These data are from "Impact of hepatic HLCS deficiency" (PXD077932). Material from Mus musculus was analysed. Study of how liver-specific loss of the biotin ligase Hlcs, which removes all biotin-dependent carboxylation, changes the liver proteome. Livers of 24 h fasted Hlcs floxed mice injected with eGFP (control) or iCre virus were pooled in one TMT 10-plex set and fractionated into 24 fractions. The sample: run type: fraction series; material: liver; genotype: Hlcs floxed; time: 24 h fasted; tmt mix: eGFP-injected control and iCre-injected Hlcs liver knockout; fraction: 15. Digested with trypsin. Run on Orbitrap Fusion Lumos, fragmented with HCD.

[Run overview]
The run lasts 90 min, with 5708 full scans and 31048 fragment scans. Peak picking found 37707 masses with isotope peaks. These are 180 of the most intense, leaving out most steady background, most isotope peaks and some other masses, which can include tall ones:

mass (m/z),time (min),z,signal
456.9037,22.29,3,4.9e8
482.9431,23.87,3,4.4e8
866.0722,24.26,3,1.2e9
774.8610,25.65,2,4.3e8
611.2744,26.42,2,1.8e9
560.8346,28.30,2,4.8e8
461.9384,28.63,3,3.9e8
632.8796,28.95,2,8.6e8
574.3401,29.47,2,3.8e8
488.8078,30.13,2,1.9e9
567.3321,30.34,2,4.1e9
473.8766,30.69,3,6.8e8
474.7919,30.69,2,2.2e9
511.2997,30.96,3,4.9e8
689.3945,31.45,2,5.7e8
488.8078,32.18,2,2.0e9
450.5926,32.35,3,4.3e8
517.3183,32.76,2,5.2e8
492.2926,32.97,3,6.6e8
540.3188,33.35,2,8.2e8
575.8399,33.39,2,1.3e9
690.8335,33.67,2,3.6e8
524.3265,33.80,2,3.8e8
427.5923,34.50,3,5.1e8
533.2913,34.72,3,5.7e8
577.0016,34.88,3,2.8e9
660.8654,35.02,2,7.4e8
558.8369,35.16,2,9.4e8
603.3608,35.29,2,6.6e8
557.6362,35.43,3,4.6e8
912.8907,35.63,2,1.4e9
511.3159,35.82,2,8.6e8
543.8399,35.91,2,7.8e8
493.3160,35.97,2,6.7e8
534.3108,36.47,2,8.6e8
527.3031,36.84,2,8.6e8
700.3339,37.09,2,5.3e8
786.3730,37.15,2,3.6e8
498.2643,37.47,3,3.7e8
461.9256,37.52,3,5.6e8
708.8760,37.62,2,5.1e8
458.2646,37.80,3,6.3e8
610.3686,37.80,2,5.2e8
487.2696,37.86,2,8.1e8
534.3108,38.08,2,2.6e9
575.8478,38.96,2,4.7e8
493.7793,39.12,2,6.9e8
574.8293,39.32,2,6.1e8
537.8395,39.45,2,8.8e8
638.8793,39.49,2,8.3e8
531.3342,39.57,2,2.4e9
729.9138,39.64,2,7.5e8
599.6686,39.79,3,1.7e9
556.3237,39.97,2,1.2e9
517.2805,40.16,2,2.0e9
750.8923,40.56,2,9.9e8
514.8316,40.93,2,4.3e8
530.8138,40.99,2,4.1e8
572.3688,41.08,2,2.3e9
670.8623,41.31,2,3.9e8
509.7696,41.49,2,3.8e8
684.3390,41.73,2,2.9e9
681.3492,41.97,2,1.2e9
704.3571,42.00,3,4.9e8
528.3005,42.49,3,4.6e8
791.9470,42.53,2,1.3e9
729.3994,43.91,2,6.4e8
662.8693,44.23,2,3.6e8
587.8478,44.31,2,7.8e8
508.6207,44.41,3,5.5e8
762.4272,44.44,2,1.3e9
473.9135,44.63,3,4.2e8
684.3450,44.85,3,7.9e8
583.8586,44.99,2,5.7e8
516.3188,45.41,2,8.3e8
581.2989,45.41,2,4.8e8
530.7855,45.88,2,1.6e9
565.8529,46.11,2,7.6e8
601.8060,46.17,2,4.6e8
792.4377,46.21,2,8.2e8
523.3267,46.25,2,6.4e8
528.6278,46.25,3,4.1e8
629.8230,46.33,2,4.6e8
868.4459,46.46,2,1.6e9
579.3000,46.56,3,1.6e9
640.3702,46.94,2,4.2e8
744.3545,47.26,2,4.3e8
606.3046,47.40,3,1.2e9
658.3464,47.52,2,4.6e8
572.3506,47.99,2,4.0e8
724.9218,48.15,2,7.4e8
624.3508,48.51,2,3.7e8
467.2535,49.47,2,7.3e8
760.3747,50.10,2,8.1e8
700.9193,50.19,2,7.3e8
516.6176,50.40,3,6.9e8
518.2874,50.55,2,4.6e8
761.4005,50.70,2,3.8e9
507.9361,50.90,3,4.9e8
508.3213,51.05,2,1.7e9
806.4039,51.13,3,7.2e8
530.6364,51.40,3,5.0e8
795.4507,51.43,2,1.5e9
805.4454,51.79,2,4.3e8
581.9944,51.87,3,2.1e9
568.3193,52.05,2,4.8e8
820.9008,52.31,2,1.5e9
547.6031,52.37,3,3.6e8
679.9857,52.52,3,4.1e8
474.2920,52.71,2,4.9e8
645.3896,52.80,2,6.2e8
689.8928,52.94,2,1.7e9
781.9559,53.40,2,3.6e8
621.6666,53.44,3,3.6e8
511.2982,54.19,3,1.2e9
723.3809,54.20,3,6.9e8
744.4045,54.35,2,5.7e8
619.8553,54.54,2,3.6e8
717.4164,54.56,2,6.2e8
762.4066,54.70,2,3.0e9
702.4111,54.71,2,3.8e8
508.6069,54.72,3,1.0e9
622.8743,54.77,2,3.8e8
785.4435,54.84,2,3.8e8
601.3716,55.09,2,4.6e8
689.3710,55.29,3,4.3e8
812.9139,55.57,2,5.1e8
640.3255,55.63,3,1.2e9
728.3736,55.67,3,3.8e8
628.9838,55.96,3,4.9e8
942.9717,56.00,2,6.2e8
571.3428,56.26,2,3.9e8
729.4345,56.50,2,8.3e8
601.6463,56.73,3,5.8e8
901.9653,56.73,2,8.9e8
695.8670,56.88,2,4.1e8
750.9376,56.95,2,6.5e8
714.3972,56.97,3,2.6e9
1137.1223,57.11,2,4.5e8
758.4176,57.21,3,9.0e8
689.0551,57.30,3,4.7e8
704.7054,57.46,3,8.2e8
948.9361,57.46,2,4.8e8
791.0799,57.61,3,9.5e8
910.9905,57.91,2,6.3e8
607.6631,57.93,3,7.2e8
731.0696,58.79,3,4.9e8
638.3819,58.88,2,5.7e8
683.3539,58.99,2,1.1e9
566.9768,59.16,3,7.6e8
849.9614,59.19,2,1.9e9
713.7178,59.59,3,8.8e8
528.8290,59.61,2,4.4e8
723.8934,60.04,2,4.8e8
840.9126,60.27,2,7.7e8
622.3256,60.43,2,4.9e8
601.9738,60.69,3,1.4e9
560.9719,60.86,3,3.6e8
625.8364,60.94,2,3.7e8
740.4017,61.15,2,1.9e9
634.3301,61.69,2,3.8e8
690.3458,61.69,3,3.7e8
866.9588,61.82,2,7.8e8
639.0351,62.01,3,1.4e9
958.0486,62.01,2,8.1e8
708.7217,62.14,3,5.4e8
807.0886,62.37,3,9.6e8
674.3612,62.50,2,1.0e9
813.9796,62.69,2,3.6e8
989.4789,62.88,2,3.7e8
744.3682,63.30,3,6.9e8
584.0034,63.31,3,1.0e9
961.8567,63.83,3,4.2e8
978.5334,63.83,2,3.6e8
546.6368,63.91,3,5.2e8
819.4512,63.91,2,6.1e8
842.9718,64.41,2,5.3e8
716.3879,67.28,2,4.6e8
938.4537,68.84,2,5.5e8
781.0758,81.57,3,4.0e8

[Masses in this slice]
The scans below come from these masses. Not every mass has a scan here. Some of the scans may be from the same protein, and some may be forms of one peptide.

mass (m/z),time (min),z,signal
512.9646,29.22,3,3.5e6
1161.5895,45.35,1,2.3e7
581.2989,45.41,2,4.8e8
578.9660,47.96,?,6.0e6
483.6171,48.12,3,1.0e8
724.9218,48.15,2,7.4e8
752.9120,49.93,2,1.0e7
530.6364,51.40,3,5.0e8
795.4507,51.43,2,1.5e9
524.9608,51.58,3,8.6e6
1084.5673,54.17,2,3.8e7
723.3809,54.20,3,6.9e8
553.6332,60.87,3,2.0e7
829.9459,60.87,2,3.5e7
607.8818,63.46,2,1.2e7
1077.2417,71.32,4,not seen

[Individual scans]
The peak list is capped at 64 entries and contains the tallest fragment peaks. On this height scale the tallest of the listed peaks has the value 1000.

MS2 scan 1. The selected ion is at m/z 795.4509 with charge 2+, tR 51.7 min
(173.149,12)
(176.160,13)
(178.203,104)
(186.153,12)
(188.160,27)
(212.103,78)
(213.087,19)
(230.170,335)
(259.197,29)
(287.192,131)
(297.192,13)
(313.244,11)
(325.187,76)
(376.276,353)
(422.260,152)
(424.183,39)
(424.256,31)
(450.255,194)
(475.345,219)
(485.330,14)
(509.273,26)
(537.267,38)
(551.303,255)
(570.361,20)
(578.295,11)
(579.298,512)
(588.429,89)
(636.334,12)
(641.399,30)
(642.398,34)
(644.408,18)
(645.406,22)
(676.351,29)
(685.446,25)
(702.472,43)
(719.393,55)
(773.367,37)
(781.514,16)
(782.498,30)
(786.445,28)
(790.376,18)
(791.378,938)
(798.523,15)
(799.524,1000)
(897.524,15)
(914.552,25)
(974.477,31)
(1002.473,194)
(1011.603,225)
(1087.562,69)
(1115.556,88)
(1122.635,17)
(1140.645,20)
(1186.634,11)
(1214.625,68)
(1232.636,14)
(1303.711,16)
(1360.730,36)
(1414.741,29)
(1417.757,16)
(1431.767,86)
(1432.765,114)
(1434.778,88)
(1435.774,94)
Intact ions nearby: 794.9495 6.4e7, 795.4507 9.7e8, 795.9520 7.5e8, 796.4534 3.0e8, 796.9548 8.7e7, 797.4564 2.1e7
Top hit: [+229.1629]-GYEPDPNIVK[+229.1629]
Certainty: 99%
Competing matches: none in contention
Protein: Ornithine transcarbamylase, mitochondrial (Otc, P11725)
Labelled peaks: y1 = 376.276; y2 = 475.345; y3 = 588.429; y4 = 702.472; y5 = 799.524; y6 = 914.552; y7 = 1011.603; y8 = 1140.645; y9 = 1303.711; b1 = 287.192; b2 = 450.255; b3 = 579.298; b4 = 676.351; b5 = 791.378; b7 = 1002.473; b8 = 1115.556; b9 = 1214.625; y4-NH3 = 685.446; y5-NH3 = 782.498; y6-NH3 = 897.524; y8-H2O = 1122.635; b5-H2O = 773.367; a1 = 259.197; a2 = 422.260; a3 = 551.303; a7 = 974.477; a8 = 1087.562; a9 = 1186.634; parent-H2O(2+) = 786.445; internal-PN = 212.103; internal-PD = 213.087; internal-PNI = 325.187; internal-PDPN = 424.183; internal-PNIV = 424.256; internal-PDPNI = 537.267; internal-PDPNIV = 636.334; tag ion = 230.170

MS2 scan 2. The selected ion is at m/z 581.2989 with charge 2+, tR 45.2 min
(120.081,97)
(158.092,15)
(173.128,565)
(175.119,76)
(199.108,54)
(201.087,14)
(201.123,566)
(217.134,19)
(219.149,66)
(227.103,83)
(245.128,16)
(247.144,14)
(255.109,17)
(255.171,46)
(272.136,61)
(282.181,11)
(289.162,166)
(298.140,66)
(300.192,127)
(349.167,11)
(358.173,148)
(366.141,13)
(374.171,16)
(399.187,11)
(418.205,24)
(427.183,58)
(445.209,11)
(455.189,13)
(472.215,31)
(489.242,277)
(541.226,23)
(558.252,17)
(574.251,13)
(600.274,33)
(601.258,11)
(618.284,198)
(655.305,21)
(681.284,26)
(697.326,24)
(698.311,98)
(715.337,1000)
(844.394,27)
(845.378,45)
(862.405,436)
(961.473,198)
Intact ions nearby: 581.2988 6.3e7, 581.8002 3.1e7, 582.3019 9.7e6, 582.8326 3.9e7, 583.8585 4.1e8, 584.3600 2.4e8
Top hit: SLVFPEAENR
Certainty: 99%
Competing matches: none in contention
Protein: Ornithine transcarbamylase, mitochondrial (Otc, P11725)
Labelled peaks: y1 = 175.119; y2 = 289.162; y3 = 418.205; y4 = 489.242; y5 = 618.284; y6 = 715.337; y6(2+) = 358.173; y7 = 862.405; y8 = 961.473; b2 = 201.123; b3 = 300.192; y1-NH3 = 158.092; y2-NH3 = 272.136; y4-NH3 = 472.215; y5-H2O = 600.274; y5-NH3 = 601.258; y6-H2O = 697.326; y6-NH3 = 698.311; y6-H2O(2+) = 349.167; y7-H2O = 844.394; y7-NH3 = 845.378; b3-H2O = 282.181; a2 = 173.128; internal-PE-CO = 199.108; internal-EA = 201.087; internal-FP-CO = 217.134; internal-VF-CO = 219.149; internal-PE = 227.103; internal-FP = 245.128; internal-VF = 247.144; internal-PEA = 298.140; internal-FPE = 374.171; internal-PEAE = 427.183; internal-FPEA = 445.209; internal-PEAEN = 541.226; Imm-F = 120.081

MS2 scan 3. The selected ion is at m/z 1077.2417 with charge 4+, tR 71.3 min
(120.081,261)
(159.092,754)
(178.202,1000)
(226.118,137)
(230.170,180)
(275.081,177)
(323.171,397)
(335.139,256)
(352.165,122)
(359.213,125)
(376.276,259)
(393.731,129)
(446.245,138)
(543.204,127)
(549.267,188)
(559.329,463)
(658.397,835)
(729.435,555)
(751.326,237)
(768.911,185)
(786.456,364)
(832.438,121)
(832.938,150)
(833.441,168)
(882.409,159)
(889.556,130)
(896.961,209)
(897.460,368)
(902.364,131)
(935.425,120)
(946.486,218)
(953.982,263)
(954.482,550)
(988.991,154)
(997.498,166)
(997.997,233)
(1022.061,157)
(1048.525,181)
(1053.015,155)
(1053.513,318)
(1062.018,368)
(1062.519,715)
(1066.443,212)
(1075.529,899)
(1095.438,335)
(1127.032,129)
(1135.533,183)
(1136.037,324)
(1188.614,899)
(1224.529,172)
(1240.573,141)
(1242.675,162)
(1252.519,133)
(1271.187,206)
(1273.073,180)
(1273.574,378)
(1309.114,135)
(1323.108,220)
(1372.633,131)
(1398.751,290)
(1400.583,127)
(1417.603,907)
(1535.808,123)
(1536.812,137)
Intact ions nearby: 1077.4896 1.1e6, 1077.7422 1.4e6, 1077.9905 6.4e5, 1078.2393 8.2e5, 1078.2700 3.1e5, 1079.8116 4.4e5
Top hit: [+229.1629]-ESLVAGC[+57.0215]ELPLHQENSEM[+15.9949]C[+57.0215]NVVFPPQPESDNSGGWF
Certainty: 99%
Competing matches: none in contention
Protein: Microsomal triglyceride transfer protein large subunit (Mttp, O08601)
Labelled peaks: y2 = 352.165; y10 = 1095.438; y13 = 1417.603; b1 = 359.213; b2 = 446.245; b3 = 559.329; b4 = 658.397; b5 = 729.435; b6 = 786.456; b7 = 946.486; b8 = 1075.529; b9 = 1188.614; b11 = 1398.751; b12 = 1535.808; b13(2+) = 832.438; b14(2+) = 896.961; b15(2+) = 953.982; b16(2+) = 997.498; b17(2+) = 1062.018; b18(2+) = 1135.533; y13-NH3 = 1400.583; b16-NH3(2+) = 988.991; b17-H2O(2+) = 1053.015; b17-NH3(2+) = 1053.513; b18-NH3(2+) = 1127.032; internal-PQ = 226.118; internal-C[+57.0215]N = 275.081; internal-PPQ = 323.171; internal-PESDN = 543.204; internal-PPQPE = 549.267; Imm-F = 120.081; Imm-W = 159.092; tag ion = 230.170; b13(2+) iso1 = 832.938; b13(2+) iso2 = 833.441; b14(2+) iso1 = 897.460; b15(2+) iso1 = 954.482; b16(2+) iso1 = 997.997; b17(2+) iso1 = 1062.519; b18(2+) iso1 = 1136.037; b12 iso1 = 1536.812

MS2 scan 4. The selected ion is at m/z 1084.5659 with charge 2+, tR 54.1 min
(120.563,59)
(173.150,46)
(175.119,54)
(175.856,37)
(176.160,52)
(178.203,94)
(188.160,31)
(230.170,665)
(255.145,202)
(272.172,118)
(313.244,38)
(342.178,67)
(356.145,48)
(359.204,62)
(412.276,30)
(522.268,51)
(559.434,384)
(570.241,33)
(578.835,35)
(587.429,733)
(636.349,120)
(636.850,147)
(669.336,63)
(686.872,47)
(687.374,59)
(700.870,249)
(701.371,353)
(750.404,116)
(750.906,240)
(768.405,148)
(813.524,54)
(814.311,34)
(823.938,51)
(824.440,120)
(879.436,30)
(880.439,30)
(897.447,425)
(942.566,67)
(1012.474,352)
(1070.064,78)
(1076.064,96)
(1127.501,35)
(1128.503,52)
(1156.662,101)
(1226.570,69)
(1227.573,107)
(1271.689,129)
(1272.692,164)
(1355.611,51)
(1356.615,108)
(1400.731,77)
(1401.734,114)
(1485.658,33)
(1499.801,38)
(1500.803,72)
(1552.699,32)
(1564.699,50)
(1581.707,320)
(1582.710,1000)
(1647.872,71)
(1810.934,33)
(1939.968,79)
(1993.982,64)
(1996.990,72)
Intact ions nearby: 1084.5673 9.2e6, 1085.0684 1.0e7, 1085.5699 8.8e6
Top hit: [+229.1629]-K[+229.1629]PEEVDDEVFYSPR
Certainty: 99%
Competing matches: none in contention
Protein: Ornithine transcarbamylase, mitochondrial (Otc, P11725)
Labelled peaks: y1 = 175.119; y2 = 272.172; y3 = 359.204; y4 = 522.268; y5 = 669.336; y6 = 768.405; y7 = 897.447; y8 = 1012.474; y9 = 1127.501; y10 = 1226.570; y11 = 1355.611; y13 = 1581.707; b1 = 587.429; b3 = 813.524; b4 = 942.566; b6 = 1156.662; b7 = 1271.689; b7(2+) = 636.349; b8 = 1400.731; b8(2+) = 700.870; b9 = 1499.801; b9(2+) = 750.404; b10(2+) = 823.938; y2-NH3 = 255.145; y3-NH3 = 342.178; y7-H2O = 879.436; a1 = 559.434; parent-NH3(2+) = 1076.064; internal-PEE = 356.145; internal-PEEVD = 570.241; tag ion = 230.170; b7(2+) iso1 = 636.850; b8(2+) iso1 = 701.371; y7-H2O iso1 = 880.439; b7 iso1 = 1272.692; b8 iso1 = 1401.734

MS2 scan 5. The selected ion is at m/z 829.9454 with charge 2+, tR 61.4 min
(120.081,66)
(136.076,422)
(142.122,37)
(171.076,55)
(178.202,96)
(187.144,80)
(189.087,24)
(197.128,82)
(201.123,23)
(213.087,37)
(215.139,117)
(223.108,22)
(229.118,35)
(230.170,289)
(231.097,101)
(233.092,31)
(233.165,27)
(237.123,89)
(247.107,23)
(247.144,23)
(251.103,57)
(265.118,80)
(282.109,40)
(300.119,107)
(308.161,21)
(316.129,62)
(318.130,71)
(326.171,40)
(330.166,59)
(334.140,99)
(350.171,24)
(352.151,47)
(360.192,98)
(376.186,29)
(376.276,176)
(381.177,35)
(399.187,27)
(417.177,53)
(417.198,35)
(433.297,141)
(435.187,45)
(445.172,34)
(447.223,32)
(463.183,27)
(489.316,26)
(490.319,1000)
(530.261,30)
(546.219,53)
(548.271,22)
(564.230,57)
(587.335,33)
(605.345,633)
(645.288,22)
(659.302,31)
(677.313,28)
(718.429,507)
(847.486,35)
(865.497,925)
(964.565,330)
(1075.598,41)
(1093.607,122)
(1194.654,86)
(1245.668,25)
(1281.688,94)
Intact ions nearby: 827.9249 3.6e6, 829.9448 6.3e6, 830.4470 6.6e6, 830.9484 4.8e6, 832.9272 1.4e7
Top hit: LTYSTEVFLDGGK[+229.1629]
Certainty: 99%
Competing matches: none in contention
Protein: Microsomal triglyceride transfer protein large subunit (Mttp, O08601)
Labelled peaks: y1 = 376.276; y2 = 433.297; y3 = 490.319; y4 = 605.345; y5 = 718.429; y6 = 865.497; y7 = 964.565; y8 = 1093.607; y9 = 1194.654; y10 = 1281.688; b2 = 215.139; y4-H2O = 587.335; y6-H2O = 847.486; y8-H2O = 1075.598; b2-H2O = 197.128; b3-H2O = 360.192; b4-H2O = 447.223; b5-H2O = 548.271; b6-H2O = 677.313; a2 = 187.144; internal-ST-H2O = 171.076; internal-ST = 189.087; internal-EV-CO = 201.123; internal-TE-H2O = 213.087; internal-YS-CO = 223.108; internal-EV = 229.118; internal-TE = 231.097; internal-YS-H2O = 233.092; internal-TY-CO = 237.123; internal-TY-H2O = 247.107; internal-VF = 247.144; internal-YS = 251.103; internal-TY = 265.118; internal-STE-H2O = 300.119; internal-STE = 318.130; internal-TEV = 330.166; internal-TYS-H2O = 334.140; internal-TYS = 352.151; internal-EVF = 376.186; internal-STEV = 417.198; Imm-F = 120.081; Imm-Y = 136.076; tag ion = 230.170

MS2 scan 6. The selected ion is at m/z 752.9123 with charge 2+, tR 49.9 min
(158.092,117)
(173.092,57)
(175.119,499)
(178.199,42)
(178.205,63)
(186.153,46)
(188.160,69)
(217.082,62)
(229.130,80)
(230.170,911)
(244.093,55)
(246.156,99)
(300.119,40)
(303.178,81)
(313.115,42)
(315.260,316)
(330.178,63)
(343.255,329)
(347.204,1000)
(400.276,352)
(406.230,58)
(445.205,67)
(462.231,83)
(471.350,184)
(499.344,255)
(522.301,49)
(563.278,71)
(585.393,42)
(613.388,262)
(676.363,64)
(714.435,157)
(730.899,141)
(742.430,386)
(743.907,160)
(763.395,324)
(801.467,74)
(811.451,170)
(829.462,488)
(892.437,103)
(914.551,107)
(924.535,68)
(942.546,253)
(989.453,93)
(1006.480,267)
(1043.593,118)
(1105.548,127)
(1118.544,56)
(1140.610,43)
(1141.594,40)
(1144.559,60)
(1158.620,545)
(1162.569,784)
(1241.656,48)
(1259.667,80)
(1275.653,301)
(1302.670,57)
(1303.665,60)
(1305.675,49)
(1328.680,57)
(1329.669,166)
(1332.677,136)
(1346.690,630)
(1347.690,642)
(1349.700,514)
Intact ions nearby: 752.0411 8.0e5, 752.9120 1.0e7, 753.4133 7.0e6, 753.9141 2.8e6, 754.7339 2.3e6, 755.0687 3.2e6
Top hit: [+229.1629]-LGVNESLTDTAR
Certainty: 99%
Competing matches: none in contention
Protein: Ornithine transcarbamylase, mitochondrial (Otc, P11725)
Labelled peaks: y1 = 175.119; y2 = 246.156; y3 = 347.204; y4 = 462.231; y5 = 563.278; y6 = 676.363; y7 = 763.395; y8 = 892.437; y9 = 1006.480; y10 = 1105.548; y11 = 1162.569; b1 = 343.255; b2 = 400.276; b3 = 499.344; b4 = 613.388; b5 = 742.430; b6 = 829.462; b7 = 942.546; b8 = 1043.593; b9 = 1158.620; b10 = 1259.667; y1-NH3 = 158.092; y2-NH3 = 229.130; y3-NH3 = 330.178; y4-NH3 = 445.205; y9-NH3 = 989.453; y11-H2O = 1144.559; b6-H2O = 811.451; b7-H2O = 924.535; b9-H2O = 1140.610; b9-NH3 = 1141.594; b10-H2O = 1241.656; a1 = 315.260; a3 = 471.350; a4 = 585.393; a5 = 714.435; a6 = 801.467; a7 = 914.551; parent-H2O(2+) = 743.907; internal-TA = 173.092; internal-ES = 217.082; internal-NE = 244.093; tag ion = 230.170

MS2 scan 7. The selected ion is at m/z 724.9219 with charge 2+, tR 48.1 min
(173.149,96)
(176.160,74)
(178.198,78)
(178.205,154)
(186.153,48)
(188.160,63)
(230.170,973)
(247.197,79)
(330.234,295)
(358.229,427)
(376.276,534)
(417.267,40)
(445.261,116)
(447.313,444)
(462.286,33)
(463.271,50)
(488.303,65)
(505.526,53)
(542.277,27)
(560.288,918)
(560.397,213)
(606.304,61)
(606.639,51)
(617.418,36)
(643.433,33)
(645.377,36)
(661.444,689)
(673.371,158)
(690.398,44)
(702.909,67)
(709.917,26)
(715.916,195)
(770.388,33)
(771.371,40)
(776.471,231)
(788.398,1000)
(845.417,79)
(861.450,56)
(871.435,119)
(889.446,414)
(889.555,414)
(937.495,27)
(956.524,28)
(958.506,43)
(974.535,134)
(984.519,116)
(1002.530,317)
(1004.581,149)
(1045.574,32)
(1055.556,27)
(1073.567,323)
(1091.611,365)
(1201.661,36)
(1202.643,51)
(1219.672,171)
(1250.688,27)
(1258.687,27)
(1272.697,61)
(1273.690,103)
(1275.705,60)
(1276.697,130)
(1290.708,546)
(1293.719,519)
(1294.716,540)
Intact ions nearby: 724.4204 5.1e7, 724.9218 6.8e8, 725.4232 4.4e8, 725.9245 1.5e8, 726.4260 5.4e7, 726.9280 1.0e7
Top hit: [+229.1629]-QSDLDTLAK[+229.1629]
Certainty: 99%
Competing matches: none in contention
Protein: Ornithine transcarbamylase, mitochondrial (Otc, P11725)
Labelled peaks: y1 = 376.276; y2 = 447.313; y3 = 560.397; y4 = 661.444; y5 = 776.471; y6 = 889.555; y7 = 1004.581; y8 = 1091.611; b1 = 358.229; b2 = 445.261; b3 = 560.288; b4 = 673.371; b5 = 788.398; b6 = 889.446; b7 = 1002.530; b8 = 1073.567; y4-H2O = 643.433; b3-H2O = 542.277; b5-H2O = 770.388; b5-NH3 = 771.371; b6-H2O = 871.435; b7-H2O = 984.519; b8-H2O = 1055.556; a1 = 330.234; a2 = 417.267; a4 = 645.377; a6 = 861.450; a7 = 974.535; a8 = 1045.574; parent-H2O(2+) = 715.916; tag ion = 230.170

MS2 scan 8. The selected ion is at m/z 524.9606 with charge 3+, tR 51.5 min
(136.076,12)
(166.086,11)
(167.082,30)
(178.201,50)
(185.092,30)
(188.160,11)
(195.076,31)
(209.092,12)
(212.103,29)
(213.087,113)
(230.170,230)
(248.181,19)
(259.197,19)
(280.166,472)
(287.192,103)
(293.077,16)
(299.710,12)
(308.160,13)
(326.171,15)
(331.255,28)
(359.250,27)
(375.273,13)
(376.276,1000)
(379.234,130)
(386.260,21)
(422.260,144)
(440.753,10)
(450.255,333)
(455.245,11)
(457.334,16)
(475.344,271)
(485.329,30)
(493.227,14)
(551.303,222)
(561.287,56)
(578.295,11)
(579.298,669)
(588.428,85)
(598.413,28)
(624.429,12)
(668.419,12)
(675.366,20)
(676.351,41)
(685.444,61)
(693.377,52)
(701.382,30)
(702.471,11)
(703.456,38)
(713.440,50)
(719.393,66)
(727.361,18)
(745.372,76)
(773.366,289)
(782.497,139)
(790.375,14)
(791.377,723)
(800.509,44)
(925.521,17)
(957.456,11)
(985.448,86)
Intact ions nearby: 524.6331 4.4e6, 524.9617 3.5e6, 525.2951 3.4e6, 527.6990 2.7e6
Relative to scan 1, this peptide measures about 17.03 Da lighter. Shared peaks include that scan's b1, b2, b3, b4, b5, y1, y2 and y3. Shifted by that mass: that scan's b7 to 985.448, y4 to 685.444, y5 to 782.497.
Top hit: [+229.1629]-GYEPDPN[-17.0265]IVK[+229.1629]
Certainty: 75%
Competing matches: none in contention
Protein: Ornithine transcarbamylase, mitochondrial (Otc, P11725), if the peptide is right
Labelled peaks: y1 = 376.276; y2 = 475.344; y3 = 588.428; y4 = 685.444; y5 = 782.497; b1 = 287.192; b2 = 450.255; b3 = 579.298; b4 = 676.351; b5 = 791.377; b7 = 985.448; y1-NH3 = 359.250; y2-H2O = 457.334; y4-NH3 = 668.419; y6-NH3(2+) = 440.753; b3-H2O = 561.287; b5-H2O = 773.366; a1 = 259.197; a2 = 422.260; a3 = 551.303; a7 = 957.456; internal-PN[-17.0265]-CO = 167.082; internal-PD-CO = 185.092; internal-PN[-17.0265] = 195.076; internal-PD = 213.087; internal-PN[-17.0265]I = 308.160; Imm-Y = 136.076; tag ion = 230.170

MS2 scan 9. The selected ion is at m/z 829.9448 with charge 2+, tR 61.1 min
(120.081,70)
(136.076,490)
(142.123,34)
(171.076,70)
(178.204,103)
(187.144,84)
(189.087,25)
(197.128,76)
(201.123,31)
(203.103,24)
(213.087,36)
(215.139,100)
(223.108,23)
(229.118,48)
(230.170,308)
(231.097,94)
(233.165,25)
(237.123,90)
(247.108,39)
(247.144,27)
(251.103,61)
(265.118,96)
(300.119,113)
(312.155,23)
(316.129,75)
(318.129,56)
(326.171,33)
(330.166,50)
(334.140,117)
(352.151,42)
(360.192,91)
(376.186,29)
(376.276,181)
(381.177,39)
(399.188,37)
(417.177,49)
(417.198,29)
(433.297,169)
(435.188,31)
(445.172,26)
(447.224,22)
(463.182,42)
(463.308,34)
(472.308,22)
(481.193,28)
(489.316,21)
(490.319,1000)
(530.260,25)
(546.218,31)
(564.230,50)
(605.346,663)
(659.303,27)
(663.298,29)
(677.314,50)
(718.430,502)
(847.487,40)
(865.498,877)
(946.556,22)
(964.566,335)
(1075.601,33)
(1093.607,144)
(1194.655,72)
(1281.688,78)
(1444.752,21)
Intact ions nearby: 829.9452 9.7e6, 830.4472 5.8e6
The same precursor as scan 5 and at about the same time. The peaks in common include scan 5's y3, y4, y5, y6, y7, y8, y9 and y10.
Top hit: LTYSTEVFLDGGK[+229.1629]
Certainty: 99%
Competing matches: none in contention
Protein: Microsomal triglyceride transfer protein large subunit (Mttp, O08601)
Labelled peaks: y1 = 376.276; y2 = 433.297; y3 = 490.319; y4 = 605.346; y5 = 718.430; y6 = 865.498; y7 = 964.566; y8 = 1093.607; y9 = 1194.655; y10 = 1281.688; y11 = 1444.752; b2 = 215.139; y3-H2O = 472.308; y6-H2O = 847.487; y7-H2O = 946.556; y8-H2O = 1075.601; b2-H2O = 197.128; b3-H2O = 360.192; b4-H2O = 447.224; b6-H2O = 677.314; a2 = 187.144; internal-ST-H2O = 171.076; internal-ST = 189.087; internal-EV-CO = 201.123; internal-TE-CO = 203.103; internal-TE-H2O = 213.087; internal-YS-CO = 223.108; internal-EV = 229.118; internal-TE = 231.097; internal-TY-CO = 237.123; internal-TY-H2O = 247.108; internal-VF = 247.144; internal-YS = 251.103; internal-TY = 265.118; internal-STE-H2O = 300.119; internal-TEV-H2O = 312.155; internal-STE = 318.129; internal-TEV = 330.166; internal-TYS-H2O = 334.140; internal-TYS = 352.151; internal-EVF = 376.186; internal-STEV = 417.198; internal-YSTE = 481.193; Imm-F = 120.081; Imm-Y = 136.076; tag ion = 230.170

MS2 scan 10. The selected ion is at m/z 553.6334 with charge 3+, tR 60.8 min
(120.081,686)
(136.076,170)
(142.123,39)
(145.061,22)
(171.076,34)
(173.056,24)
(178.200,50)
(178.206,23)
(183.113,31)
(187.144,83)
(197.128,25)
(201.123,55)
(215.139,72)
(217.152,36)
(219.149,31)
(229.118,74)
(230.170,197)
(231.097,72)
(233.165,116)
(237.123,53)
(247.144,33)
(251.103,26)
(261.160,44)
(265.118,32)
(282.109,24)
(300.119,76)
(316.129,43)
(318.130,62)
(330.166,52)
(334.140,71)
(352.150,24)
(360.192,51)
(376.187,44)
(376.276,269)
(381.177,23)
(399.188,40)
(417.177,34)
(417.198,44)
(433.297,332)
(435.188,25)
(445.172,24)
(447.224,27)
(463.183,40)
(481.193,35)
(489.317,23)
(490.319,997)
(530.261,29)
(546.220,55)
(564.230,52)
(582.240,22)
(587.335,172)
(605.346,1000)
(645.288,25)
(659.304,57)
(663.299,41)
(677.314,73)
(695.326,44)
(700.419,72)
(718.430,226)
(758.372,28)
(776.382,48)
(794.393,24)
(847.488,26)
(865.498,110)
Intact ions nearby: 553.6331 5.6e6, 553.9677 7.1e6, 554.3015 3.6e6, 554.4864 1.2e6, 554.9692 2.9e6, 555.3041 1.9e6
The same neutral mass as scan 5, in a different charge state. The peaks in common include that scan's b2, y1, y2, y3, y4, y5 and y6.
Top hit: LTYSTEVFLDGGK[+229.1629]
Certainty: 99%
Competing matches: none in contention
Protein: Microsomal triglyceride transfer protein large subunit (Mttp, O08601)
Labelled peaks: y1 = 376.276; y2 = 433.297; y2(2+) = 217.152; y3 = 490.319; y4 = 605.346; y5 = 718.430; y6 = 865.498; b2 = 215.139; b6 = 695.326; b7 = 794.393; y4-H2O = 587.335; y5-H2O = 700.419; y6-H2O = 847.488; b2-H2O = 197.128; b3-H2O = 360.192; b4-H2O = 447.224; b6-H2O = 677.314; b7-H2O = 776.382; a2 = 187.144; internal-DG-CO = 145.061; internal-DG = 173.056; internal-EV-CO = 201.123; internal-VF-CO = 219.149; internal-EV = 229.118; internal-TE = 231.097; internal-FL-CO = 233.165; internal-TY-CO = 237.123; internal-VF = 247.144; internal-YS = 251.103; internal-FL = 261.160; internal-TY = 265.118; internal-STE-H2O = 300.119; internal-STE = 318.130; internal-TEV = 330.166; internal-TYS-H2O = 334.140; internal-TYS = 352.150; internal-EVF = 376.187; internal-STEV = 417.198; internal-YSTE = 481.193; Imm-F = 120.081; Imm-Y = 136.076; tag ion = 230.170

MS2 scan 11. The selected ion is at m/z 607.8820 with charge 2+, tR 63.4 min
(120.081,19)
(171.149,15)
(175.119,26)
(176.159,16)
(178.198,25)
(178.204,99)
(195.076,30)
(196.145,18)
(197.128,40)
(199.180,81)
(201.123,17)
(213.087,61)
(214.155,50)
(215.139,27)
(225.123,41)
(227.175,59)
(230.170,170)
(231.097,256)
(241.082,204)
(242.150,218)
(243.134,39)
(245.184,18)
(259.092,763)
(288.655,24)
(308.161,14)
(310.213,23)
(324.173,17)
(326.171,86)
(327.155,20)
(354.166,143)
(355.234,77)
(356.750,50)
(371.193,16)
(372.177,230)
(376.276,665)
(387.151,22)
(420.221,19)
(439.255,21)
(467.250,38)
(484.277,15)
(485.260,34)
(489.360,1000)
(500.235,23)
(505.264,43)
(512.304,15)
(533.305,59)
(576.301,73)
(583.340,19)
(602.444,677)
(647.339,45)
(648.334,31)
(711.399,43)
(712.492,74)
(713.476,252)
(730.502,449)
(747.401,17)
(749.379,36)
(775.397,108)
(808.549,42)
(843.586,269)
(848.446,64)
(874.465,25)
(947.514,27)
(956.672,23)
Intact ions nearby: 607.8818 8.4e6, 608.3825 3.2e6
Top hit: EEILQILK[+229.1629]
Certainty: 99%
Competing matches: none in contention
Protein: Microsomal triglyceride transfer protein large subunit (Mttp, O08601)
Labelled peaks: y1 = 376.276; y2 = 489.360; y3 = 602.444; y4 = 730.502; y5 = 843.586; y6 = 956.672; b2 = 259.092; b3 = 372.177; b4 = 485.260; y4-H2O = 712.492; y4-NH3 = 713.476; b2-H2O = 241.082; b3-H2O = 354.166; b4-H2O = 467.250; a2 = 231.097; internal-IL-CO = 199.180; internal-LQ-CO = 214.155; internal-EI-CO = 215.139; internal-EI-H2O = 225.123; internal-IL = 227.175; internal-LQ = 242.150; internal-EI = 243.134; internal-ILQ = 355.234; internal-EILQ = 484.277; tag ion = 230.170

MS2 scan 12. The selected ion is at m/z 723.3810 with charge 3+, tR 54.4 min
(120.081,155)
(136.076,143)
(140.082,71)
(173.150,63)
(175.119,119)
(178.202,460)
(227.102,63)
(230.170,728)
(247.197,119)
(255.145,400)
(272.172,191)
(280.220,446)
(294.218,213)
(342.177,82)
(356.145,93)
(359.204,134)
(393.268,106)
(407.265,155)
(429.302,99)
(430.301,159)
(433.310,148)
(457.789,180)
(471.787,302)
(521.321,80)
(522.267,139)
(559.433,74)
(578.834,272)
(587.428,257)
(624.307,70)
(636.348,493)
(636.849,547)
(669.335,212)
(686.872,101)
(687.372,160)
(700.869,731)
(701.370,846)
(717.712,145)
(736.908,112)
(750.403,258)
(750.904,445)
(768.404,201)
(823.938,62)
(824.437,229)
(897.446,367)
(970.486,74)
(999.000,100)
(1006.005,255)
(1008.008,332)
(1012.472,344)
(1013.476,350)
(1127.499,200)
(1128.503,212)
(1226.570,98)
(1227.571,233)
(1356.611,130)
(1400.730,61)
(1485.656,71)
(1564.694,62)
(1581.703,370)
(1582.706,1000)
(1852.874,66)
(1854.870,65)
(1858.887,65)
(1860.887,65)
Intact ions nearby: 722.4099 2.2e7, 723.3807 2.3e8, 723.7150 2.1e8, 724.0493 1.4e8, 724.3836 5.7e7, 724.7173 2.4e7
The same neutral mass as scan 4, at another charge and at about the same time. The peaks in common include scan 4's y4, y5, y6, y7, y8, y9, y10 and y13.
Top hit: [+229.1629]-K[+229.1629]PEEVDDEVFYSPR
Certainty: 99%
Competing matches: none in contention
Protein: Ornithine transcarbamylase, mitochondrial (Otc, P11725)
Labelled peaks: y1 = 175.119; y2 = 272.172; y3 = 359.204; y4 = 522.267; y5 = 669.335; y6 = 768.404; y7 = 897.446; y8 = 1012.472; y9 = 1127.499; y10 = 1226.570; y13 = 1581.703; b1 = 587.428; b1(2+) = 294.218; b3(2+) = 407.265; b4(2+) = 471.787; b5(2+) = 521.321; b6(2+) = 578.834; b7(2+) = 636.348; b8 = 1400.730; b8(2+) = 700.869; b9(2+) = 750.403; b10(2+) = 823.938; y2-NH3 = 255.145; y3-NH3 = 342.177; a1 = 559.433; parent-NH3(3+) = 717.712; internal-PE = 227.102; internal-PEE = 356.145; Imm-F = 120.081; Imm-Y = 136.076; tag ion = 230.170; b7(2+) iso1 = 636.849; b8(2+) iso1 = 701.370; b9(2+) iso1 = 750.904; y8 iso1 = 1013.476; y9 iso1 = 1128.503

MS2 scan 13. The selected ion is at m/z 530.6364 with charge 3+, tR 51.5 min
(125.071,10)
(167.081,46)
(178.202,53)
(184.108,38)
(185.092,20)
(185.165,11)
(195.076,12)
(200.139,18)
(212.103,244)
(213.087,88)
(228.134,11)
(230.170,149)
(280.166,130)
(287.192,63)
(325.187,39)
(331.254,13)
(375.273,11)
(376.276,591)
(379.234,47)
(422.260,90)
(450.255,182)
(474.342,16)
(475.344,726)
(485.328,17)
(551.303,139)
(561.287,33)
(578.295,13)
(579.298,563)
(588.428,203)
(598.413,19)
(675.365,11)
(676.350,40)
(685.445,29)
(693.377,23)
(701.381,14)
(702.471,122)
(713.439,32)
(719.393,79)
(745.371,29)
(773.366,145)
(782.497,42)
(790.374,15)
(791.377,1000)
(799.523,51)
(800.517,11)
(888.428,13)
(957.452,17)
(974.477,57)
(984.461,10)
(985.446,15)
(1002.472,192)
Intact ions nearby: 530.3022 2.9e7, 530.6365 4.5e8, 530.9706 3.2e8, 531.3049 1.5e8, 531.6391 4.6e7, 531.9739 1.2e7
The same neutral mass as scan 1, in a different charge state and at about the same time. The peaks in common include that scan's b4, b5, b7, y1, y2, y3, y4 and y5.
Top hit: [+229.1629]-GYEPDPNIVK[+229.1629]
Certainty: 99%
Competing matches: none in contention
Protein: Ornithine transcarbamylase, mitochondrial (Otc, P11725)
Labelled peaks: y1 = 376.276; y2 = 475.344; y3 = 588.428; y4 = 702.471; y5 = 799.523; b1 = 287.192; b2 = 450.255; b3 = 579.298; b4 = 676.350; b5 = 791.377; b6 = 888.428; b7 = 1002.472; y4-NH3 = 685.445; y5-NH3 = 782.497; b3-H2O = 561.287; b5-H2O = 773.366; b7-H2O = 984.461; b7-NH3 = 985.446; a2 = 422.260; a3 = 551.303; a7 = 974.477; internal-PN-CO = 184.108; internal-PD-CO = 185.092; internal-NI-CO = 200.139; internal-PN = 212.103; internal-PD = 213.087; internal-NI = 228.134; internal-PNI = 325.187; tag ion = 230.170

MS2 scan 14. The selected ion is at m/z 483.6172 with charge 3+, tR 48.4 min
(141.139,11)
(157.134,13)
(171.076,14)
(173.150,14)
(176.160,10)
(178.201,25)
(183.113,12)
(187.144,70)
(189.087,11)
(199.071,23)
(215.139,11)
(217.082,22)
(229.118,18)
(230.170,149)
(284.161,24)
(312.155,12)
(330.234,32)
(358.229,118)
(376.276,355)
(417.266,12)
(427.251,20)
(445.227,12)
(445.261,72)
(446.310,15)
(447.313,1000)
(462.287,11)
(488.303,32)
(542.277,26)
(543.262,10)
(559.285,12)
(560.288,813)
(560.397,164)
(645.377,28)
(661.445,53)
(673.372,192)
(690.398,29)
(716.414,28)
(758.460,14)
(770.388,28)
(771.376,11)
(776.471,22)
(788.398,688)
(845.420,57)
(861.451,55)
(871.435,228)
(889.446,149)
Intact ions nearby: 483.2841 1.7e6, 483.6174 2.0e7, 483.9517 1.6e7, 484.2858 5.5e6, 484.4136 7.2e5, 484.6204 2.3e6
Same neutral mass as scan 7, in a different charge state and at about the same time. Recurring here: scan 7's b4, b5, b6, y1, y2, y3, y4 and y5.
Top hit: [+229.1629]-QSDLDTLAK[+229.1629]
Certainty: 99%
Competing matches: none in contention
Protein: Ornithine transcarbamylase, mitochondrial (Otc, P11725)
Labelled peaks: y1 = 376.276; y2 = 447.313; y3 = 560.397; y4 = 661.445; y5 = 776.471; b1 = 358.229; b2 = 445.261; b3 = 560.288; b4 = 673.372; b5 = 788.398; b6 = 889.446; y5-H2O = 758.460; b2-H2O = 427.251; b3-H2O = 542.277; b3-NH3 = 543.262; b5-H2O = 770.388; b5-NH3 = 771.376; b6-H2O = 871.435; a1 = 330.234; a2 = 417.266; a4 = 645.377; a6 = 861.451; internal-TL-CO = 187.144; internal-DT-CO = 189.087; internal-DT-H2O = 199.071; internal-TL = 215.139; internal-DT = 217.082; internal-DL = 229.118; tag ion = 230.170

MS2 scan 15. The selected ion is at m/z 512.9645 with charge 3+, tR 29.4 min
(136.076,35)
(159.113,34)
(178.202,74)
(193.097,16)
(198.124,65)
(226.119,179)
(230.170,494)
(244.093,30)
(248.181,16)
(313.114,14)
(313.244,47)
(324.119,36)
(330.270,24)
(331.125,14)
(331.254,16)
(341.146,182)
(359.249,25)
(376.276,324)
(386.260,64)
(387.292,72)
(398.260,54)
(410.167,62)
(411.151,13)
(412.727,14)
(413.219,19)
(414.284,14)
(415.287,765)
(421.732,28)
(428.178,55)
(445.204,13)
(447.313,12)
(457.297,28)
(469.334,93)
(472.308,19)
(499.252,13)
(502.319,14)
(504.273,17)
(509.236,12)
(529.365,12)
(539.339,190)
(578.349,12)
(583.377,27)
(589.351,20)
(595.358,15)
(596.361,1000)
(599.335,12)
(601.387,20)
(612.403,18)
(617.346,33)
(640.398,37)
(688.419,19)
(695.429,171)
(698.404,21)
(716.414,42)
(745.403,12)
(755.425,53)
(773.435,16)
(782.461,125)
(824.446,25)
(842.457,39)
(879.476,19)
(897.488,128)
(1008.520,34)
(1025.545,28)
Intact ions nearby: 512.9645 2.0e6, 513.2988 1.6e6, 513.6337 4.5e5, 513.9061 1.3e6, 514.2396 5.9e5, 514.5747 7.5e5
Top hit: GK[+229.1629]PQDSVGYK[+229.1629]
Certainty: 99%
Competing matches: none in contention
Protein: Microsomal triglyceride transfer protein large subunit (Mttp, O08601)
Labelled peaks: y1 = 376.276; y2 = 539.339; y3 = 596.361; y4 = 695.429; y5 = 782.461; y6 = 897.488; y7 = 1025.545; b2 = 415.287; b4 = 640.398; b5 = 755.425; b6 = 842.457; b6(2+) = 421.732; y1-NH3 = 359.249; y3-H2O = 578.349; y6-H2O = 879.476; y7-NH3 = 1008.520; y7-H2O(2+) = 504.273; b2-NH3 = 398.260; b6-H2O = 824.446; b6-H2O(2+) = 412.727; b6-NH3(2+) = 413.219; a2 = 387.292; a4 = 612.403; internal-PQ-CO = 198.124; internal-PQ = 226.119; internal-QD = 244.093; internal-QDS-H2O = 313.114; internal-QDS = 331.125; internal-PQD = 341.146; internal-PQDS = 428.178; internal-K[+229.1629]PQ = 583.377; internal-K[+229.1629]PQD = 698.404; Imm-Y = 136.076; tag ion = 230.170

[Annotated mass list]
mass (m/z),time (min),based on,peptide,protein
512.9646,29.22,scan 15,GK[+229.1629]PQDSVGYK[+229.1629],Mttp
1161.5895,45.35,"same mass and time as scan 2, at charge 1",SLVFPEAENR,Otc
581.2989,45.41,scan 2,SLVFPEAENR,Otc
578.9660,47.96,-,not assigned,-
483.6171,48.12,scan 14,[+229.1629]-QSDLDTLAK[+229.1629],Otc
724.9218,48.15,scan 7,[+229.1629]-QSDLDTLAK[+229.1629],Otc
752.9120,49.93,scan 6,[+229.1629]-LGVNESLTDTAR,Otc
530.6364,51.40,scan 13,[+229.1629]-GYEPDPNIVK[+229.1629],Otc
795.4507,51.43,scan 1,[+229.1629]-GYEPDPNIVK[+229.1629],Otc
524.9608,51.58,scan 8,[+229.1629]-GYEPDPN[-17.0265]IVK[+229.1629] (uncertain),"Otc, if the peptide is right"
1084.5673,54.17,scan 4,[+229.1629]-K[+229.1629]PEEVDDEVFYSPR,Otc
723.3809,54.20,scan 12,[+229.1629]-K[+229.1629]PEEVDDEVFYSPR,Otc
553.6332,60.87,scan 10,LTYSTEVFLDGGK[+229.1629],Mttp
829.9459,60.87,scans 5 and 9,LTYSTEVFLDGGK[+229.1629],Mttp
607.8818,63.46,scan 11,EEILQILK[+229.1629],Mttp
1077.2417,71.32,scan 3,[+229.1629]-ESLVAGC[+57.0215]ELPLHQENSEM[+15.9949]C[+57.0215]NVVFPPQPESDNSGGWF,Mttp

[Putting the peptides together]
- Scans 1, 2, 4, 6, 7, 12, 13 and 14: 5 peptides of Ornithine transcarbamylase, mitochondrial (Otc, P11725). These scans cover residues 118-129, 145-153, 222-231 and 307-330 of its 354 residues. Scan 8 may belong here too.
- Scans 3, 5, 9, 10, 11 and 15: 4 peptides of Microsomal triglyceride transfer protein large subunit (Mttp, O08601). These scans cover residues 36-58, 342-349 and 859-894 of its 894 residues.